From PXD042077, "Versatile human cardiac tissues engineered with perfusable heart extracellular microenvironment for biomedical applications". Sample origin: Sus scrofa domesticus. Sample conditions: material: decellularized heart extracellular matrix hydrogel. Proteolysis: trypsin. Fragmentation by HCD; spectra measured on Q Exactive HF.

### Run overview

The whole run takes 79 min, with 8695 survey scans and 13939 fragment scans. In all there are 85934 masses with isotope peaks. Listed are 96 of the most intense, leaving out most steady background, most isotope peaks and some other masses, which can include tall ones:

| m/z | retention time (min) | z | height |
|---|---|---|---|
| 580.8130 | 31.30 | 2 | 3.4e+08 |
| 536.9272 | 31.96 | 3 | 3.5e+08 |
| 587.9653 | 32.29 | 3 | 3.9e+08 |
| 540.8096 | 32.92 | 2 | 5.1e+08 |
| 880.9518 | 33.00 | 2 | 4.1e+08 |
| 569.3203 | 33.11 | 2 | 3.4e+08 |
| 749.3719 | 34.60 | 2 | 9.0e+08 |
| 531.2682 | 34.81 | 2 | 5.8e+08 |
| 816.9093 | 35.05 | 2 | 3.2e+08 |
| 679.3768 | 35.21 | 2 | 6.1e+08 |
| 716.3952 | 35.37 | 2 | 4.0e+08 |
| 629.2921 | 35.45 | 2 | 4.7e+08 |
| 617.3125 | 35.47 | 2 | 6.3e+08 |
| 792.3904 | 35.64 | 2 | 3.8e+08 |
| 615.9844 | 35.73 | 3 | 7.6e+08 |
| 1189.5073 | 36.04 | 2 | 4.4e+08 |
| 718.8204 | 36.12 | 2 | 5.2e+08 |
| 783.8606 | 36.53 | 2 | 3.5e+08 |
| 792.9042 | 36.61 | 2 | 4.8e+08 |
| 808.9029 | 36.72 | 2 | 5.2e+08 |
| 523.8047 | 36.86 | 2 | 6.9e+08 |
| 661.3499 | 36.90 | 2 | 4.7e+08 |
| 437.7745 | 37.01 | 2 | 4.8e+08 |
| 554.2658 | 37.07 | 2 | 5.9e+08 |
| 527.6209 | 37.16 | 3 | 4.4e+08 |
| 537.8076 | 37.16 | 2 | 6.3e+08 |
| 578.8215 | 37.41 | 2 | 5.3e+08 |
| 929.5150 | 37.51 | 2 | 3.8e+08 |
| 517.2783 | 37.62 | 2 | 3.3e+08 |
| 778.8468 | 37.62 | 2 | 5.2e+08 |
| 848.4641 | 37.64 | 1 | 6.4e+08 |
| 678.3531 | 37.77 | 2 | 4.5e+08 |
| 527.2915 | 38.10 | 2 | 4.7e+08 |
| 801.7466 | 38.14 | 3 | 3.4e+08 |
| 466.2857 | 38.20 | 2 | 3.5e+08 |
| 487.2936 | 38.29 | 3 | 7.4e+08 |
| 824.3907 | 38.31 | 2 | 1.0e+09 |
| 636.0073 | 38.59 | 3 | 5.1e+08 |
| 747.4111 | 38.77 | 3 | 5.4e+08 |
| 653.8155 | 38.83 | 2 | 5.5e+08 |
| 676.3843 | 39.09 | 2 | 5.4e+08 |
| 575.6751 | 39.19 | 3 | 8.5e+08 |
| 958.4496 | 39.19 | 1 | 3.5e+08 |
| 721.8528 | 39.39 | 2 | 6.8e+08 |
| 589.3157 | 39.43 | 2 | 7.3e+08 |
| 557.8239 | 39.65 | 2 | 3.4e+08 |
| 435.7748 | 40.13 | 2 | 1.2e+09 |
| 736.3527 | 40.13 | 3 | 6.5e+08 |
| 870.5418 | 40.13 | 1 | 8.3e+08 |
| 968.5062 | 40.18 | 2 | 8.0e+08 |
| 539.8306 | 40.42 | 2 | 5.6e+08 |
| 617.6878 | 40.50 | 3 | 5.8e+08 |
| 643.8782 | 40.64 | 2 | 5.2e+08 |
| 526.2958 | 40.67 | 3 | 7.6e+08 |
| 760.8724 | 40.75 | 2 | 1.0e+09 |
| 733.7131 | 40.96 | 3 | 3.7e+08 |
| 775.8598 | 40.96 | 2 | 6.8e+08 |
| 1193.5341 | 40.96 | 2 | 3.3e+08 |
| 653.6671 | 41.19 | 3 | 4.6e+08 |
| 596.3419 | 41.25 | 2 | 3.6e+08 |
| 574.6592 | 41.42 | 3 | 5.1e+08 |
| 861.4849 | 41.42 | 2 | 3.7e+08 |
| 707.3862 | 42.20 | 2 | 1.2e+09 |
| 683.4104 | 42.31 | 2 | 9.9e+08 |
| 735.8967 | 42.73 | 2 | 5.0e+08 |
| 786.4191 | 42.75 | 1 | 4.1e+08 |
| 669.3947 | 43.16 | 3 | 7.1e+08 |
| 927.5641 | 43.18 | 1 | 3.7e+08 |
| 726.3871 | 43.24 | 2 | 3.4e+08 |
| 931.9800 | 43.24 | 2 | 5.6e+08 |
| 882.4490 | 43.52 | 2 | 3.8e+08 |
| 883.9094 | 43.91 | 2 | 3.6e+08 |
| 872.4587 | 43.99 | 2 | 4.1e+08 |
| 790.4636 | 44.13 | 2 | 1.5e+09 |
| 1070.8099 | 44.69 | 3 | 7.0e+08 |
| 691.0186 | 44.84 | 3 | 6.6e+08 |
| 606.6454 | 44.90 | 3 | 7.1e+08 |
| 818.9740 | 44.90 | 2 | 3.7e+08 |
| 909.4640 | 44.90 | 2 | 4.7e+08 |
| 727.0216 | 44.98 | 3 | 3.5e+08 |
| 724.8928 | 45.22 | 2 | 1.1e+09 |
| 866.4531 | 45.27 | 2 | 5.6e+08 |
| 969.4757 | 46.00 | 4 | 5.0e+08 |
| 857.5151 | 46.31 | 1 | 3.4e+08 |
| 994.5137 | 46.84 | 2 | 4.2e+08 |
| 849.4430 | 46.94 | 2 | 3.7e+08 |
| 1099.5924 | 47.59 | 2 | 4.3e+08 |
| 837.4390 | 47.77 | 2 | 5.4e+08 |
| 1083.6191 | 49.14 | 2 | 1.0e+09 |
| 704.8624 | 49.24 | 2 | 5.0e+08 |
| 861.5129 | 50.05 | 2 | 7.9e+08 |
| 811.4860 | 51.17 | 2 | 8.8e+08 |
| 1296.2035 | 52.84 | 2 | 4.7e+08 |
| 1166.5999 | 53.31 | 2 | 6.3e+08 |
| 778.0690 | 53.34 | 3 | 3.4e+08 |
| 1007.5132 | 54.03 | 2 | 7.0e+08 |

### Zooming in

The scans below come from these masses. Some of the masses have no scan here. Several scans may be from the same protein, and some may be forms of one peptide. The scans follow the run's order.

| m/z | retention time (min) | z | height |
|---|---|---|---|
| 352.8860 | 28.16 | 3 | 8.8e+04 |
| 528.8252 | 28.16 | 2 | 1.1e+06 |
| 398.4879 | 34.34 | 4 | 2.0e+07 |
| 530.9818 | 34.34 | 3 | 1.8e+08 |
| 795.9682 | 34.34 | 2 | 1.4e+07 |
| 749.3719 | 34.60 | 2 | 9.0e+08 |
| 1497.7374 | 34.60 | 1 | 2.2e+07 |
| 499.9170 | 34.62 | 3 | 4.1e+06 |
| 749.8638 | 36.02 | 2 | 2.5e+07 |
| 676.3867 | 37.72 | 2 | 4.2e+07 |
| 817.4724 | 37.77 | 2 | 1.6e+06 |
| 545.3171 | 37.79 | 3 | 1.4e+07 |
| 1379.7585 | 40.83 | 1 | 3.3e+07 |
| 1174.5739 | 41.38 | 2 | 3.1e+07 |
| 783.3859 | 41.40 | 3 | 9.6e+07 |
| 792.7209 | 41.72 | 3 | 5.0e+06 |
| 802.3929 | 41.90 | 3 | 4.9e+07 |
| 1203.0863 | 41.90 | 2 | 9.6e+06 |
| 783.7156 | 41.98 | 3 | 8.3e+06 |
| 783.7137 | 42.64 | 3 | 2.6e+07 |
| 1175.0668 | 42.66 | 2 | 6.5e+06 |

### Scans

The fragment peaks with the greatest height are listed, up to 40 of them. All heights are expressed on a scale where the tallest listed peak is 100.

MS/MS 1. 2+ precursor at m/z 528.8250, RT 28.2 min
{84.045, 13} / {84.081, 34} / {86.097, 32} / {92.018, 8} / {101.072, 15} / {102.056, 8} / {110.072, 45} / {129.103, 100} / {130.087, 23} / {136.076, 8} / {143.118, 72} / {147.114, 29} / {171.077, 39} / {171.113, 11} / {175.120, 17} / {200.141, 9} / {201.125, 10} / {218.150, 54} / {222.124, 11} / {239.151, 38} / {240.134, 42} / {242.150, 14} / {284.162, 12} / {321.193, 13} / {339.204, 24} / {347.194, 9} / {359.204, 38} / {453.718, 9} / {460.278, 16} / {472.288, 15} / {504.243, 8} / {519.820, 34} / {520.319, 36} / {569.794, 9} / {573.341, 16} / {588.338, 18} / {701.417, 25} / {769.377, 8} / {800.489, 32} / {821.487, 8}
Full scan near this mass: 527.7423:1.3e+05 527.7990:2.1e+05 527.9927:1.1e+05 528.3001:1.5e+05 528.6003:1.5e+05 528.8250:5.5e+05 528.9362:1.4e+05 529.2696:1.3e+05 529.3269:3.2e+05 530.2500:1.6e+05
Candidate sequences:
  QKVIQLEAK	99%
Explained peaks: 147.114 -> y(1), 218.150 -> y(2), 347.194 -> y(3), 460.278 -> y(4), 588.338 -> y(5), 701.417 -> y(6), 800.489 -> y(7), 129.103 -> y(1)-H2O, 130.087 -> y(1)-NH3, 200.141 -> y(2)-H2O, 201.125 -> y(2)-NH3, 239.151 -> b(2)-H2O, 240.134 -> b(2)-NH3, 339.204 -> b(3)-NH3, 821.487 -> b(7)-H2O, 101.072 -> a(1), 519.820 -> prec-H2O^2, 242.150 -> internal IQ, 84.045 -> imm. E-H2O, 84.081 -> imm. K-NH3, 86.097 -> imm. L/I, 102.056 -> imm. E, 520.319 -> prec-H2O^2 13C

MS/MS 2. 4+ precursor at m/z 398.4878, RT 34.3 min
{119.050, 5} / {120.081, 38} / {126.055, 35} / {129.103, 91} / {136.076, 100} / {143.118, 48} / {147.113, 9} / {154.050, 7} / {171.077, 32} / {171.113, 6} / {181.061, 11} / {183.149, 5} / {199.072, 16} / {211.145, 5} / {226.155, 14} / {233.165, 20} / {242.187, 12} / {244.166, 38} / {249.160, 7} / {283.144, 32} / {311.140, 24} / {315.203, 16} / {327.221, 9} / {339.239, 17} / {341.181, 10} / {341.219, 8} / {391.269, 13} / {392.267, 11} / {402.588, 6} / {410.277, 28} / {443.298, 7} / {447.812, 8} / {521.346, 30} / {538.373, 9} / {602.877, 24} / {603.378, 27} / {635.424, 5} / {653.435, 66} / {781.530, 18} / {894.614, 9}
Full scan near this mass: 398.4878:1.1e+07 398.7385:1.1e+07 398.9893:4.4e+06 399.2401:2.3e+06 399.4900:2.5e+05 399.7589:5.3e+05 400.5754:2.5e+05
Candidate sequences:
  ESGLYFIKPLKAPK	99%
Explained peaks: 147.113 -> y(1), 244.166 -> y(2), 315.203 -> y(3), 443.298 -> y(4), 653.435 -> y(6), 327.221 -> y(6)^2, 781.530 -> y(7), 391.269 -> y(7)^2, 894.614 -> y(8), 447.812 -> y(8)^2, 521.346 -> y(9)^2, 602.877 -> y(10)^2, 129.103 -> y(1)-H2O, 226.155 -> y(2)-H2O, 199.072 -> b(2)-H2O, 143.118 -> internal GL-CO, 171.113 -> internal GL, 183.149 -> internal PL-CO, 211.145 -> internal PL, 242.187 -> internal IK, 283.144 -> internal YF-CO, 311.140 -> internal YF, 339.239 -> internal IKP, 410.277 -> internal PLKA, 120.081 -> imm. F, 136.076 -> imm. Y, 603.378 -> y(10)^2 13C

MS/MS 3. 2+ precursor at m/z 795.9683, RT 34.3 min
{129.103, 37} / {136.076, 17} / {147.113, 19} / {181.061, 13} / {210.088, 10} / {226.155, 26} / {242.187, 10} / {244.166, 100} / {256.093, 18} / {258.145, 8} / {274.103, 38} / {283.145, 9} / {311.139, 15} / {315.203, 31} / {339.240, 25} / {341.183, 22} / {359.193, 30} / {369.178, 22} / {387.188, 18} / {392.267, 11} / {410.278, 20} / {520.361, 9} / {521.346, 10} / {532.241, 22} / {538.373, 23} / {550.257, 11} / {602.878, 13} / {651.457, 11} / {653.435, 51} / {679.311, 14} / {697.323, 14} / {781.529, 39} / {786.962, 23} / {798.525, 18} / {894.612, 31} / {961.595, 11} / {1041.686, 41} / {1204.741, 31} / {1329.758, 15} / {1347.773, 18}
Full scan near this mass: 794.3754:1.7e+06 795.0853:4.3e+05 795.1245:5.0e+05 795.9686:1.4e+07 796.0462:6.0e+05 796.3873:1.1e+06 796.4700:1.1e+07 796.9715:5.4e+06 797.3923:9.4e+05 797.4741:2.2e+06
The same neutral mass as scan 2, in a different charge state and at about the same time. Shared peaks include that scan's y(1), y(2), y(3), y(6), y(7), y(8), y(9)^2 and y(10)^2.
Candidate sequences:
  ESGLYFIKPLKAPK	99%
Explained peaks: 147.113 -> y(1), 244.166 -> y(2), 315.203 -> y(3), 653.435 -> y(6), 781.529 -> y(7), 894.612 -> y(8), 1041.686 -> y(9), 521.346 -> y(9)^2, 1204.741 -> y(10), 602.878 -> y(10)^2, 274.103 -> b(3), 387.188 -> b(4), 550.257 -> b(5), 697.323 -> b(6), 1347.773 -> b(12), 129.103 -> y(1)-H2O, 226.155 -> y(2)-H2O, 256.093 -> b(3)-H2O, 369.178 -> b(4)-H2O, 532.241 -> b(5)-H2O, 679.311 -> b(6)-H2O, 1329.758 -> b(12)-H2O, 359.193 -> a(4), 786.962 -> prec-H2O^2, 242.187 -> internal IK, 258.145 -> internal SGL, 283.145 -> internal YF-CO, 311.139 -> internal YF, 339.240 -> internal IKP, 410.278 -> internal PLKA, 136.076 -> imm. Y

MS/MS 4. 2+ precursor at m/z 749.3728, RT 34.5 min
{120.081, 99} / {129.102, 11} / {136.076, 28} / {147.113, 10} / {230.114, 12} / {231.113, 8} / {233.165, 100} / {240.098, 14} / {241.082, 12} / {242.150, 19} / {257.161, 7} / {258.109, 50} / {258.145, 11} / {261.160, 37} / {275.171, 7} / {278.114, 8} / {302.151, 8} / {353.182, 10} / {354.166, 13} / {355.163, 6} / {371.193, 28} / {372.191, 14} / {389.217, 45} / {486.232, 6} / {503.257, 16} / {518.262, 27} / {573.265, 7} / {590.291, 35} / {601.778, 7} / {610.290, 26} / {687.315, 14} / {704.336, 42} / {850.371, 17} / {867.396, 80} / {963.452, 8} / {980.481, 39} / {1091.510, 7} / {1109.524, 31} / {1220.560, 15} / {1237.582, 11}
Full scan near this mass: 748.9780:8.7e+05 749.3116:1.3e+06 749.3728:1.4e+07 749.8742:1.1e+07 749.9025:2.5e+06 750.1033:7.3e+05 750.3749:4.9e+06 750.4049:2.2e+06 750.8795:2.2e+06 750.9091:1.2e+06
Candidate sequences:
  FLQEIYNSNNQK	99%
Explained peaks: 147.113 -> y(1), 275.171 -> y(2), 503.257 -> y(4), 590.291 -> y(5), 704.336 -> y(6), 867.396 -> y(7), 980.481 -> y(8), 1237.582 -> y(10), 261.160 -> b(2), 389.217 -> b(3), 518.262 -> b(4), 1109.524 -> b(9), 129.102 -> y(1)-H2O, 257.161 -> y(2)-H2O, 258.145 -> y(2)-NH3, 486.232 -> y(4)-NH3, 573.265 -> y(5)-NH3, 850.371 -> y(7)-NH3, 963.452 -> y(8)-NH3, 1220.560 -> y(10)-NH3, 610.290 -> y(10)-H2O^2, 372.191 -> b(3)-NH3, 1091.510 -> b(9)-H2O, 233.165 -> a(2), 230.114 -> internal QE-CO, 240.098 -> internal QE-H2O, 242.150 -> internal LQ, 258.109 -> internal QE, 278.114 -> internal YN, 353.182 -> internal LQE-H2O, 371.193 -> internal LQE, 120.081 -> imm. F, 136.076 -> imm. Y

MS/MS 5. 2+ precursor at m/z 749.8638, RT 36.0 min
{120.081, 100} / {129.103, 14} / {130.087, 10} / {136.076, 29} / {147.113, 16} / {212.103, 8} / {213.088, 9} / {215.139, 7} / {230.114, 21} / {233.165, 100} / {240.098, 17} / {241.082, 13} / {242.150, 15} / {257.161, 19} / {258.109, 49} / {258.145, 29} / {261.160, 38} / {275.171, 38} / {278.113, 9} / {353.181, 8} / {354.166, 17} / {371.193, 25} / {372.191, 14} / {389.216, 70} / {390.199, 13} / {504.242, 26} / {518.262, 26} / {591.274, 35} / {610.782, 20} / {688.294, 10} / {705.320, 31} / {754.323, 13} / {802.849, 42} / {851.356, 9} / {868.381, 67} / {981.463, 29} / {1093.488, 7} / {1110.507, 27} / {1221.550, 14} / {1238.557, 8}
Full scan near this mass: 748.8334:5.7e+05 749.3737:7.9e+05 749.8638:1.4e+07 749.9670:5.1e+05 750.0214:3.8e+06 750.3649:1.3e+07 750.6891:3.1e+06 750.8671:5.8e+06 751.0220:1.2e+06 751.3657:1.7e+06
Compared with scan 4, the neutral mass is about 0.98 Da heavier. Recurring here: that scan's b(2), b(3), b(4), y(1) and y(2). Shifted by that mass: that scan's y(4) to 504.242, y(5) to 591.274, y(6) to 705.320, y(7) to 868.381, y(8) to 981.463.
Candidate sequences:
  FLQEIYNSNN[+0.9840]QK	98%
Explained peaks: 147.113 -> y(1), 275.171 -> y(2), 390.199 -> y(3), 504.242 -> y(4), 591.274 -> y(5), 705.320 -> y(6), 868.381 -> y(7), 981.463 -> y(8), 1110.507 -> y(9), 1238.557 -> y(10), 261.160 -> b(2), 389.216 -> b(3), 518.262 -> b(4), 129.103 -> y(1)-H2O, 130.087 -> y(1)-NH3, 257.161 -> y(2)-H2O, 258.145 -> y(2)-NH3, 688.294 -> y(6)-NH3, 851.356 -> y(7)-NH3, 1093.488 -> y(9)-NH3, 1221.550 -> y(10)-NH3, 610.782 -> y(10)-H2O^2, 372.191 -> b(3)-NH3, 233.165 -> a(2), 230.114 -> internal QE-CO, 240.098 -> internal QE-H2O, 242.150 -> internal LQ, 258.109 -> internal QE, 278.113 -> internal YN, 353.181 -> internal LQE-H2O, 371.193 -> internal LQE, 120.081 -> imm. F, 136.076 -> imm. Y

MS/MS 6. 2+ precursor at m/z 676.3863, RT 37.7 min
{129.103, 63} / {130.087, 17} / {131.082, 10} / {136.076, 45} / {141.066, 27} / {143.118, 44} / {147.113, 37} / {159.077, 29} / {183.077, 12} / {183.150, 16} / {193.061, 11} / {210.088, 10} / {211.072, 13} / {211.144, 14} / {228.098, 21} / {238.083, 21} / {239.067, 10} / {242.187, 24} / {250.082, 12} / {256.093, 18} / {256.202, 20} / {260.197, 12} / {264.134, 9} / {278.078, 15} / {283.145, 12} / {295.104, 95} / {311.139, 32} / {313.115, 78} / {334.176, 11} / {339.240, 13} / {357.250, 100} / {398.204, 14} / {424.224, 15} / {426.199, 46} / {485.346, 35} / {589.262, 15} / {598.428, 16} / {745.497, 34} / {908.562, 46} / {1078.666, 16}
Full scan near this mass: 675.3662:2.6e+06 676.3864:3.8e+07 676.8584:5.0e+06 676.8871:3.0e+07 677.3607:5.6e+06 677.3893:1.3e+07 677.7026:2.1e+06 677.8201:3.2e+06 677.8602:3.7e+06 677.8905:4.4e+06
Candidate sequences:
  [+57.0215]-ESGLYFIKPLK	55%
  E[+57.0215]SGLYFIKPLK	10%
Localization is not certain.
Explained peaks for the leading candidate: 147.113 -> y(1), 260.197 -> y(2), 357.250 -> y(3), 485.346 -> y(4), 598.428 -> y(5), 745.497 -> y(6), 908.562 -> y(7), 1078.666 -> y(9), 129.103 -> y(1)-H2O, 130.087 -> y(1)-NH3, 242.187 -> y(2)-H2O, 339.240 -> y(3)-H2O, 256.093 -> b(2)-H2O, 313.115 -> b(3)-H2O, 426.199 -> b(4)-H2O, 589.262 -> b(5)-H2O, 159.077 -> a(1), 183.150 -> internal PL-CO, 211.144 -> internal PL, 283.145 -> internal YF-CO, 311.139 -> internal YF, 334.176 -> internal GLY, 424.224 -> internal LYF, 136.076 -> imm. Y

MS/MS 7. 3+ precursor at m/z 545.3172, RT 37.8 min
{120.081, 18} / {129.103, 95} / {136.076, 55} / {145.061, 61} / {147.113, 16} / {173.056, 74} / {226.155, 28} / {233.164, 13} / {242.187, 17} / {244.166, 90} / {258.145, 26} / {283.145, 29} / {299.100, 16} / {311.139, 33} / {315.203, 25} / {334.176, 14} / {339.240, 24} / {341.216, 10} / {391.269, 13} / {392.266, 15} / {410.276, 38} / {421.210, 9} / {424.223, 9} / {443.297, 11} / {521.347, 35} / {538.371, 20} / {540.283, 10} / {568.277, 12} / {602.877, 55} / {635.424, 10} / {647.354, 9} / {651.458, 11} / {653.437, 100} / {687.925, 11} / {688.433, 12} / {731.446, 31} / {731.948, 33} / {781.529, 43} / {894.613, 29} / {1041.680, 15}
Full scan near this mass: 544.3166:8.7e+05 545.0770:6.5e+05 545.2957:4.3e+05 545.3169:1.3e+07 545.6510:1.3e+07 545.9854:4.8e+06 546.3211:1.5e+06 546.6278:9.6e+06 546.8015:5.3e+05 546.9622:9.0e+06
Compared with scan 2, this peptide measures about 43.01 Da heavier. The peaks in common include scan 2's y(3), y(4), y(6), y(7), y(7)^2, y(8), y(9)^2 and y(10)^2.
Candidate sequences:
  [+43.0058]-ESGLYFIKPLKAPK	90%
Explained peaks: 147.113 -> y(1), 244.166 -> y(2), 315.203 -> y(3), 443.297 -> y(4), 653.437 -> y(6), 781.529 -> y(7), 391.269 -> y(7)^2, 894.613 -> y(8), 1041.680 -> y(9), 521.347 -> y(9)^2, 602.877 -> y(10)^2, 687.925 -> y(12)^2, 731.446 -> y(13)^2, 173.056 -> b(1), 129.103 -> y(1)-H2O, 226.155 -> y(2)-H2O, 299.100 -> b(3)-H2O, 145.061 -> a(1), 242.187 -> internal IK, 258.145 -> internal SGL, 283.145 -> internal YF-CO, 311.139 -> internal YF, 334.176 -> internal GLY, 339.240 -> internal IKP, 410.276 -> internal PLKA, 421.210 -> internal SGLY, 424.223 -> internal LYF, 120.081 -> imm. F, 136.076 -> imm. Y, 688.433 -> y(12)^2 13C, 731.948 -> y(13)^2 13C

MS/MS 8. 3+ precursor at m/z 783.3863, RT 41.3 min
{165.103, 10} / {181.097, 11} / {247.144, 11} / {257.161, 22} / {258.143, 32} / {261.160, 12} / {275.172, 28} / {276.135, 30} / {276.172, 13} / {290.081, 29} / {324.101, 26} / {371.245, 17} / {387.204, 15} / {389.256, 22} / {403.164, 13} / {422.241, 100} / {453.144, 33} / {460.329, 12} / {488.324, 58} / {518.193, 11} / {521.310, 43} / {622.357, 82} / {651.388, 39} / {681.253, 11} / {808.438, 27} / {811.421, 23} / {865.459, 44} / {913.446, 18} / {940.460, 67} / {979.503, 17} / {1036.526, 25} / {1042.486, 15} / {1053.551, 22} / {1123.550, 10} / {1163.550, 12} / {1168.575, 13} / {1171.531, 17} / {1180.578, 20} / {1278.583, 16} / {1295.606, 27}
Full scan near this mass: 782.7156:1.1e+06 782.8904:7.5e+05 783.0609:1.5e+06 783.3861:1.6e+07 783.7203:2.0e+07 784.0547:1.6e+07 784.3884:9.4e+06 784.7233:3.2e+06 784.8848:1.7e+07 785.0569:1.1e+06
Candidate sequences:
  KFLVYC[+57.0215]EIDGSGNGWTVFQK	99%
Explained peaks: 275.172 -> y(2), 422.241 -> y(3), 521.310 -> y(4), 261.160 -> y(4)^2, 622.357 -> y(5), 808.438 -> y(6), 865.459 -> y(7), 979.503 -> y(8), 1036.526 -> y(9), 1123.550 -> y(10), 1180.578 -> y(11), 1295.606 -> y(12), 276.172 -> b(2), 389.256 -> b(3), 488.324 -> b(4), 651.388 -> b(5), 811.421 -> b(6), 940.460 -> b(7), 1053.551 -> b(8), 1168.575 -> b(9), 257.161 -> y(2)-H2O, 258.143 -> y(2)-NH3, 1163.550 -> y(11)-NH3, 1278.583 -> y(12)-NH3, 371.245 -> b(3)-H2O, 460.329 -> a(4), 247.144 -> internal VF, 276.135 -> internal FQ, 290.081 -> internal C[+57.0215]E, 324.101 -> internal YC[+57.0215], 387.204 -> internal WTV, 403.164 -> internal C[+57.0215]EI, 453.144 -> internal YC[+57.0215]E, 518.193 -> internal C[+57.0215]EID

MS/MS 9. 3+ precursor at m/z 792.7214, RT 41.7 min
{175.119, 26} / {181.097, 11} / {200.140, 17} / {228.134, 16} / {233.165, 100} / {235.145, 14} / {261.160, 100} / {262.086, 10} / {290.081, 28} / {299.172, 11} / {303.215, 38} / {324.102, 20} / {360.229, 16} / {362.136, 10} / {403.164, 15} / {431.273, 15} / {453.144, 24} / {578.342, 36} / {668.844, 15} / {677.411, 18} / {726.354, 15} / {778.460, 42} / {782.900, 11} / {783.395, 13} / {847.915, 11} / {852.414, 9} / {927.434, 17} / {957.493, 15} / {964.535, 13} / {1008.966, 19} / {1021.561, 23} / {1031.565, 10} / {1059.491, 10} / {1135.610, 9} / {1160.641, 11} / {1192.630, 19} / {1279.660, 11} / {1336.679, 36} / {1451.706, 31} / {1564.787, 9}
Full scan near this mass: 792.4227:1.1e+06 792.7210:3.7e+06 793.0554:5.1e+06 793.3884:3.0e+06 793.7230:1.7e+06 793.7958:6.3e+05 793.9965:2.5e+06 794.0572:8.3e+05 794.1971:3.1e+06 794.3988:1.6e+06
Candidate sequences:
  FLVYC[+57.0215]EIDGSGNGWTVFQKR	99%
Explained peaks: 175.119 -> y(1), 303.215 -> y(2), 431.273 -> y(3), 578.342 -> y(4), 677.411 -> y(5), 778.460 -> y(6), 964.535 -> y(7), 1021.561 -> y(8), 1135.610 -> y(9), 1192.630 -> y(10), 1279.660 -> y(11), 1336.679 -> y(12), 668.844 -> y(12)^2, 1451.706 -> y(13), 726.354 -> y(13)^2, 1564.787 -> y(14), 782.900 -> y(14)^2, 927.434 -> y(16)^2, 1008.966 -> y(17)^2, 261.160 -> b(2), 360.229 -> b(3), 233.165 -> a(2), 262.086 -> internal C[+57.0215]E-CO, 290.081 -> internal C[+57.0215]E, 324.102 -> internal YC[+57.0215], 403.164 -> internal C[+57.0215]EI, 453.144 -> internal YC[+57.0215]E, 783.395 -> y(14)^2 13C

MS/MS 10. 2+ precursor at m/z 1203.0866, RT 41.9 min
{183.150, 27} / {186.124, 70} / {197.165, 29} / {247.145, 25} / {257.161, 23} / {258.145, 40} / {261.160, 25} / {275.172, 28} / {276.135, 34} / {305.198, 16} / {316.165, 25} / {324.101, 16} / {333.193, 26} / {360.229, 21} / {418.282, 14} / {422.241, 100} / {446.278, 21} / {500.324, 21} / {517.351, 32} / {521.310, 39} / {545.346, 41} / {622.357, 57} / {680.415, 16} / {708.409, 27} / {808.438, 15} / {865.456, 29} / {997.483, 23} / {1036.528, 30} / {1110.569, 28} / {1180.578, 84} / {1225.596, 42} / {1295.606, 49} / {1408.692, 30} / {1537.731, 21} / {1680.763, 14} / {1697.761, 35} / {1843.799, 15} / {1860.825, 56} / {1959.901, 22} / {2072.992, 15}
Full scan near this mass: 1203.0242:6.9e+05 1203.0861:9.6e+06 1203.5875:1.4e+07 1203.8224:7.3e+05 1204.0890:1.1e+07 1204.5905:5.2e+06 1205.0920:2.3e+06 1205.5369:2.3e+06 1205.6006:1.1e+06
Against scan 8, the neutral mass is about 57.02 Da heavier. Recurring here: that scan's y(3), y(4), y(5), y(6), y(7), y(9), y(11) and y(12). Shifted by that mass: that scan's b(2) to 333.193, b(3) to 446.278, b(4) to 545.346, b(5) to 708.409, b(7) to 997.483.
Candidate sequences:
  [+57.0215]-KFLVYC[+57.0215]EIDGSGNGWTVFQK	90%
Explained peaks: 275.172 -> y(2), 422.241 -> y(3), 521.310 -> y(4), 622.357 -> y(5), 808.438 -> y(6), 865.456 -> y(7), 1036.528 -> y(9), 1180.578 -> y(11), 1295.606 -> y(12), 1408.692 -> y(13), 1537.731 -> y(14), 1697.761 -> y(15), 1860.825 -> y(16), 1959.901 -> y(17), 2072.992 -> y(18), 186.124 -> b(1), 333.193 -> b(2), 446.278 -> b(3), 545.346 -> b(4), 708.409 -> b(5), 997.483 -> b(7), 1110.569 -> b(8), 1225.596 -> b(9), 257.161 -> y(2)-H2O, 258.145 -> y(2)-NH3, 1843.799 -> y(16)-NH3, 316.165 -> b(2)-NH3, 305.198 -> a(2), 418.282 -> a(3), 517.351 -> a(4), 680.415 -> a(5), 247.145 -> internal VF, 261.160 -> internal FL, 276.135 -> internal FQ, 324.101 -> internal YC[+57.0215], 360.229 -> internal FLV

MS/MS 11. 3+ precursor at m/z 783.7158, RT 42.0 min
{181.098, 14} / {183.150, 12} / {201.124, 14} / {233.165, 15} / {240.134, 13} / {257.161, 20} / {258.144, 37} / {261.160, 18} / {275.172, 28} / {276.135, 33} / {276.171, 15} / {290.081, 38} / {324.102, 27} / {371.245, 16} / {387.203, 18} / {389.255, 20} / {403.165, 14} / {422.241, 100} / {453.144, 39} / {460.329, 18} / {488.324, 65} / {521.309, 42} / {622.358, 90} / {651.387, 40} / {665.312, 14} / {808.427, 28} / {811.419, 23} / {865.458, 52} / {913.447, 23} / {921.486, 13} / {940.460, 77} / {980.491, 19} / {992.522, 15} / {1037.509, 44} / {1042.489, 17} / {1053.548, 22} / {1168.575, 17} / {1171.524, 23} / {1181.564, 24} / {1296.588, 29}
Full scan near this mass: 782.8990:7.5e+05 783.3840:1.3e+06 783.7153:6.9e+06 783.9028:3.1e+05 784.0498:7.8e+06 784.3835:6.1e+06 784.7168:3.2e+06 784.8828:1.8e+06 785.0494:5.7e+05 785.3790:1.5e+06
Compared with scan 8, the neutral mass is about 0.99 Da heavier. Shared peaks include scan 8's b(8), b(9), y(2), y(3), y(4), y(4)^2, y(5) and y(7). Moved by the same mass: that scan's y(8) to 980.491, y(9) to 1037.509, y(11) to 1181.564, y(12) to 1296.588.
Candidate sequences:
  KFLVYC[+57.0215]EIDGSGN[+0.9840]GWTVFQK	99%
Explained peaks: 275.172 -> y(2), 422.241 -> y(3), 521.309 -> y(4), 261.160 -> y(4)^2, 622.358 -> y(5), 865.458 -> y(7), 980.491 -> y(8), 1037.509 -> y(9), 1181.564 -> y(11), 1296.588 -> y(12), 276.171 -> b(2), 389.255 -> b(3), 488.324 -> b(4), 651.387 -> b(5), 811.419 -> b(6), 940.460 -> b(7), 1053.548 -> b(8), 1168.575 -> b(9), 257.161 -> y(2)-H2O, 258.144 -> y(2)-NH3, 371.245 -> b(3)-H2O, 460.329 -> a(4), 201.124 -> internal TV, 276.135 -> internal FQ, 290.081 -> internal C[+57.0215]E, 324.102 -> internal YC[+57.0215], 387.203 -> internal WTV, 403.165 -> internal C[+57.0215]EI, 453.144 -> internal YC[+57.0215]E

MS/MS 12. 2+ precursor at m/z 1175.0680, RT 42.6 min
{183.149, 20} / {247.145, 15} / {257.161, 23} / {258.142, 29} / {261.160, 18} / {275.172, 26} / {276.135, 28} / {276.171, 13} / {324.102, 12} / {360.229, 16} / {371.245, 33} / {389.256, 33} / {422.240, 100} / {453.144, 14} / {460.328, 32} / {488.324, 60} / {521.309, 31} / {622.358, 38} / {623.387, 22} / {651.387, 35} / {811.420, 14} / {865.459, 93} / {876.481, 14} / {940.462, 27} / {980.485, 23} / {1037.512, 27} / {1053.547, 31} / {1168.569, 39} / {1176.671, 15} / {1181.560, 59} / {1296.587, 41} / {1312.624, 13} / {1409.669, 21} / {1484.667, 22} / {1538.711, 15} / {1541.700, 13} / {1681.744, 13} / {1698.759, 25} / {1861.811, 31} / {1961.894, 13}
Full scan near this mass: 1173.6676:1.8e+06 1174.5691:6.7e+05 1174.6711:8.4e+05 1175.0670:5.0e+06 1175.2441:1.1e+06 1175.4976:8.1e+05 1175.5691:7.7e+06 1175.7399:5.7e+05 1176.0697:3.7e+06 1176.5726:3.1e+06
The same neutral mass as scan 11, in a different charge state. Shared peaks include that scan's y(3), y(4), y(5), y(7), y(8), y(9), y(11) and y(12).
Candidate sequences:
  KFLVYC[+57.0215]EIDGSGN[+0.9840]GWTVFQK	99%
Explained peaks: 275.172 -> y(2), 422.240 -> y(3), 521.309 -> y(4), 622.358 -> y(5), 865.459 -> y(7), 980.485 -> y(8), 1037.512 -> y(9), 1181.560 -> y(11), 1296.587 -> y(12), 1409.669 -> y(13), 1538.711 -> y(14), 1698.759 -> y(15), 1861.811 -> y(16), 276.171 -> b(2), 389.256 -> b(3), 488.324 -> b(4), 651.387 -> b(5), 811.420 -> b(6), 940.462 -> b(7), 1053.547 -> b(8), 1168.569 -> b(9), 1312.624 -> b(11), 1484.667 -> b(13), 1541.700 -> b(14), 257.161 -> y(2)-H2O, 258.142 -> y(2)-NH3, 371.245 -> b(3)-H2O, 460.328 -> a(4), 247.145 -> internal VF, 261.160 -> internal FL, 276.135 -> internal FQ, 324.102 -> internal YC[+57.0215], 360.229 -> internal FLV, 453.144 -> internal YC[+57.0215]E

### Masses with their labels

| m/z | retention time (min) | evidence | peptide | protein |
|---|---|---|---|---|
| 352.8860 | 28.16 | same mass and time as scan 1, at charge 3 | QKVIQLEAK | FGG |
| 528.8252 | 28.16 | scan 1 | QKVIQLEAK | FGG |
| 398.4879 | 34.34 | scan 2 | ESGLYFIKPLKAPK | FGG |
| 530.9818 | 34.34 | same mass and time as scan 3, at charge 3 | ESGLYFIKPLKAPK | FGG |
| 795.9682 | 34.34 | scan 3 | ESGLYFIKPLKAPK | FGG |
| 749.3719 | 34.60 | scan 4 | FLQEIYNSNNQK | FGG |
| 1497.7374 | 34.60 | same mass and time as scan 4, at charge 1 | FLQEIYNSNNQK | FGG |
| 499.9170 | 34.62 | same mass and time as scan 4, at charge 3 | FLQEIYNSNNQK | FGG |
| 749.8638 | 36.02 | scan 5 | FLQEIYNSNN[+0.9840]QK | FGG |
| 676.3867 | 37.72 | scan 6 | [+57.0215]-ESGLYFIKPLK (uncertain) | FGG, if the peptide is right |
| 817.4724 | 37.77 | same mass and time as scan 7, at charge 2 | [+43.0058]-ESGLYFIKPLKAPK | FGG |
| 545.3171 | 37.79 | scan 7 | [+43.0058]-ESGLYFIKPLKAPK | FGG |
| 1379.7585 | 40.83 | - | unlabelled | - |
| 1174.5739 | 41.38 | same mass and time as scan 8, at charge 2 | KFLVYC[+57.0215]EIDGSGNGWTVFQK | FGG |
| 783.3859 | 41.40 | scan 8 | KFLVYC[+57.0215]EIDGSGNGWTVFQK | FGG |
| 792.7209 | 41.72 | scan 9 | FLVYC[+57.0215]EIDGSGNGWTVFQKR | FGG |
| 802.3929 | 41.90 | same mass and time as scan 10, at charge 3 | [+57.0215]-KFLVYC[+57.0215]EIDGSGNGWTVFQK | FGG |
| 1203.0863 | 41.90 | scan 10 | [+57.0215]-KFLVYC[+57.0215]EIDGSGNGWTVFQK | FGG |
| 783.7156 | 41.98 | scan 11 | KFLVYC[+57.0215]EIDGSGN[+0.9840]GWTVFQK | FGG |
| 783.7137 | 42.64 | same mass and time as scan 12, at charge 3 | KFLVYC[+57.0215]EIDGSGN[+0.9840]GWTVFQK | FGG |
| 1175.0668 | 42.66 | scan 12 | KFLVYC[+57.0215]EIDGSGN[+0.9840]GWTVFQK | FGG |

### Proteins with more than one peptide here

- Scans 1, 2, 3, 4, 5, 7, 8, 9, 10, 11 and 12: 5 peptides of Fibrinogen gamma chain (FGG, A0A8D1JIK3). These scans cover residues 136-147, 153-161 and 190-224 of its 454 residues. Scan 6 may belong here too.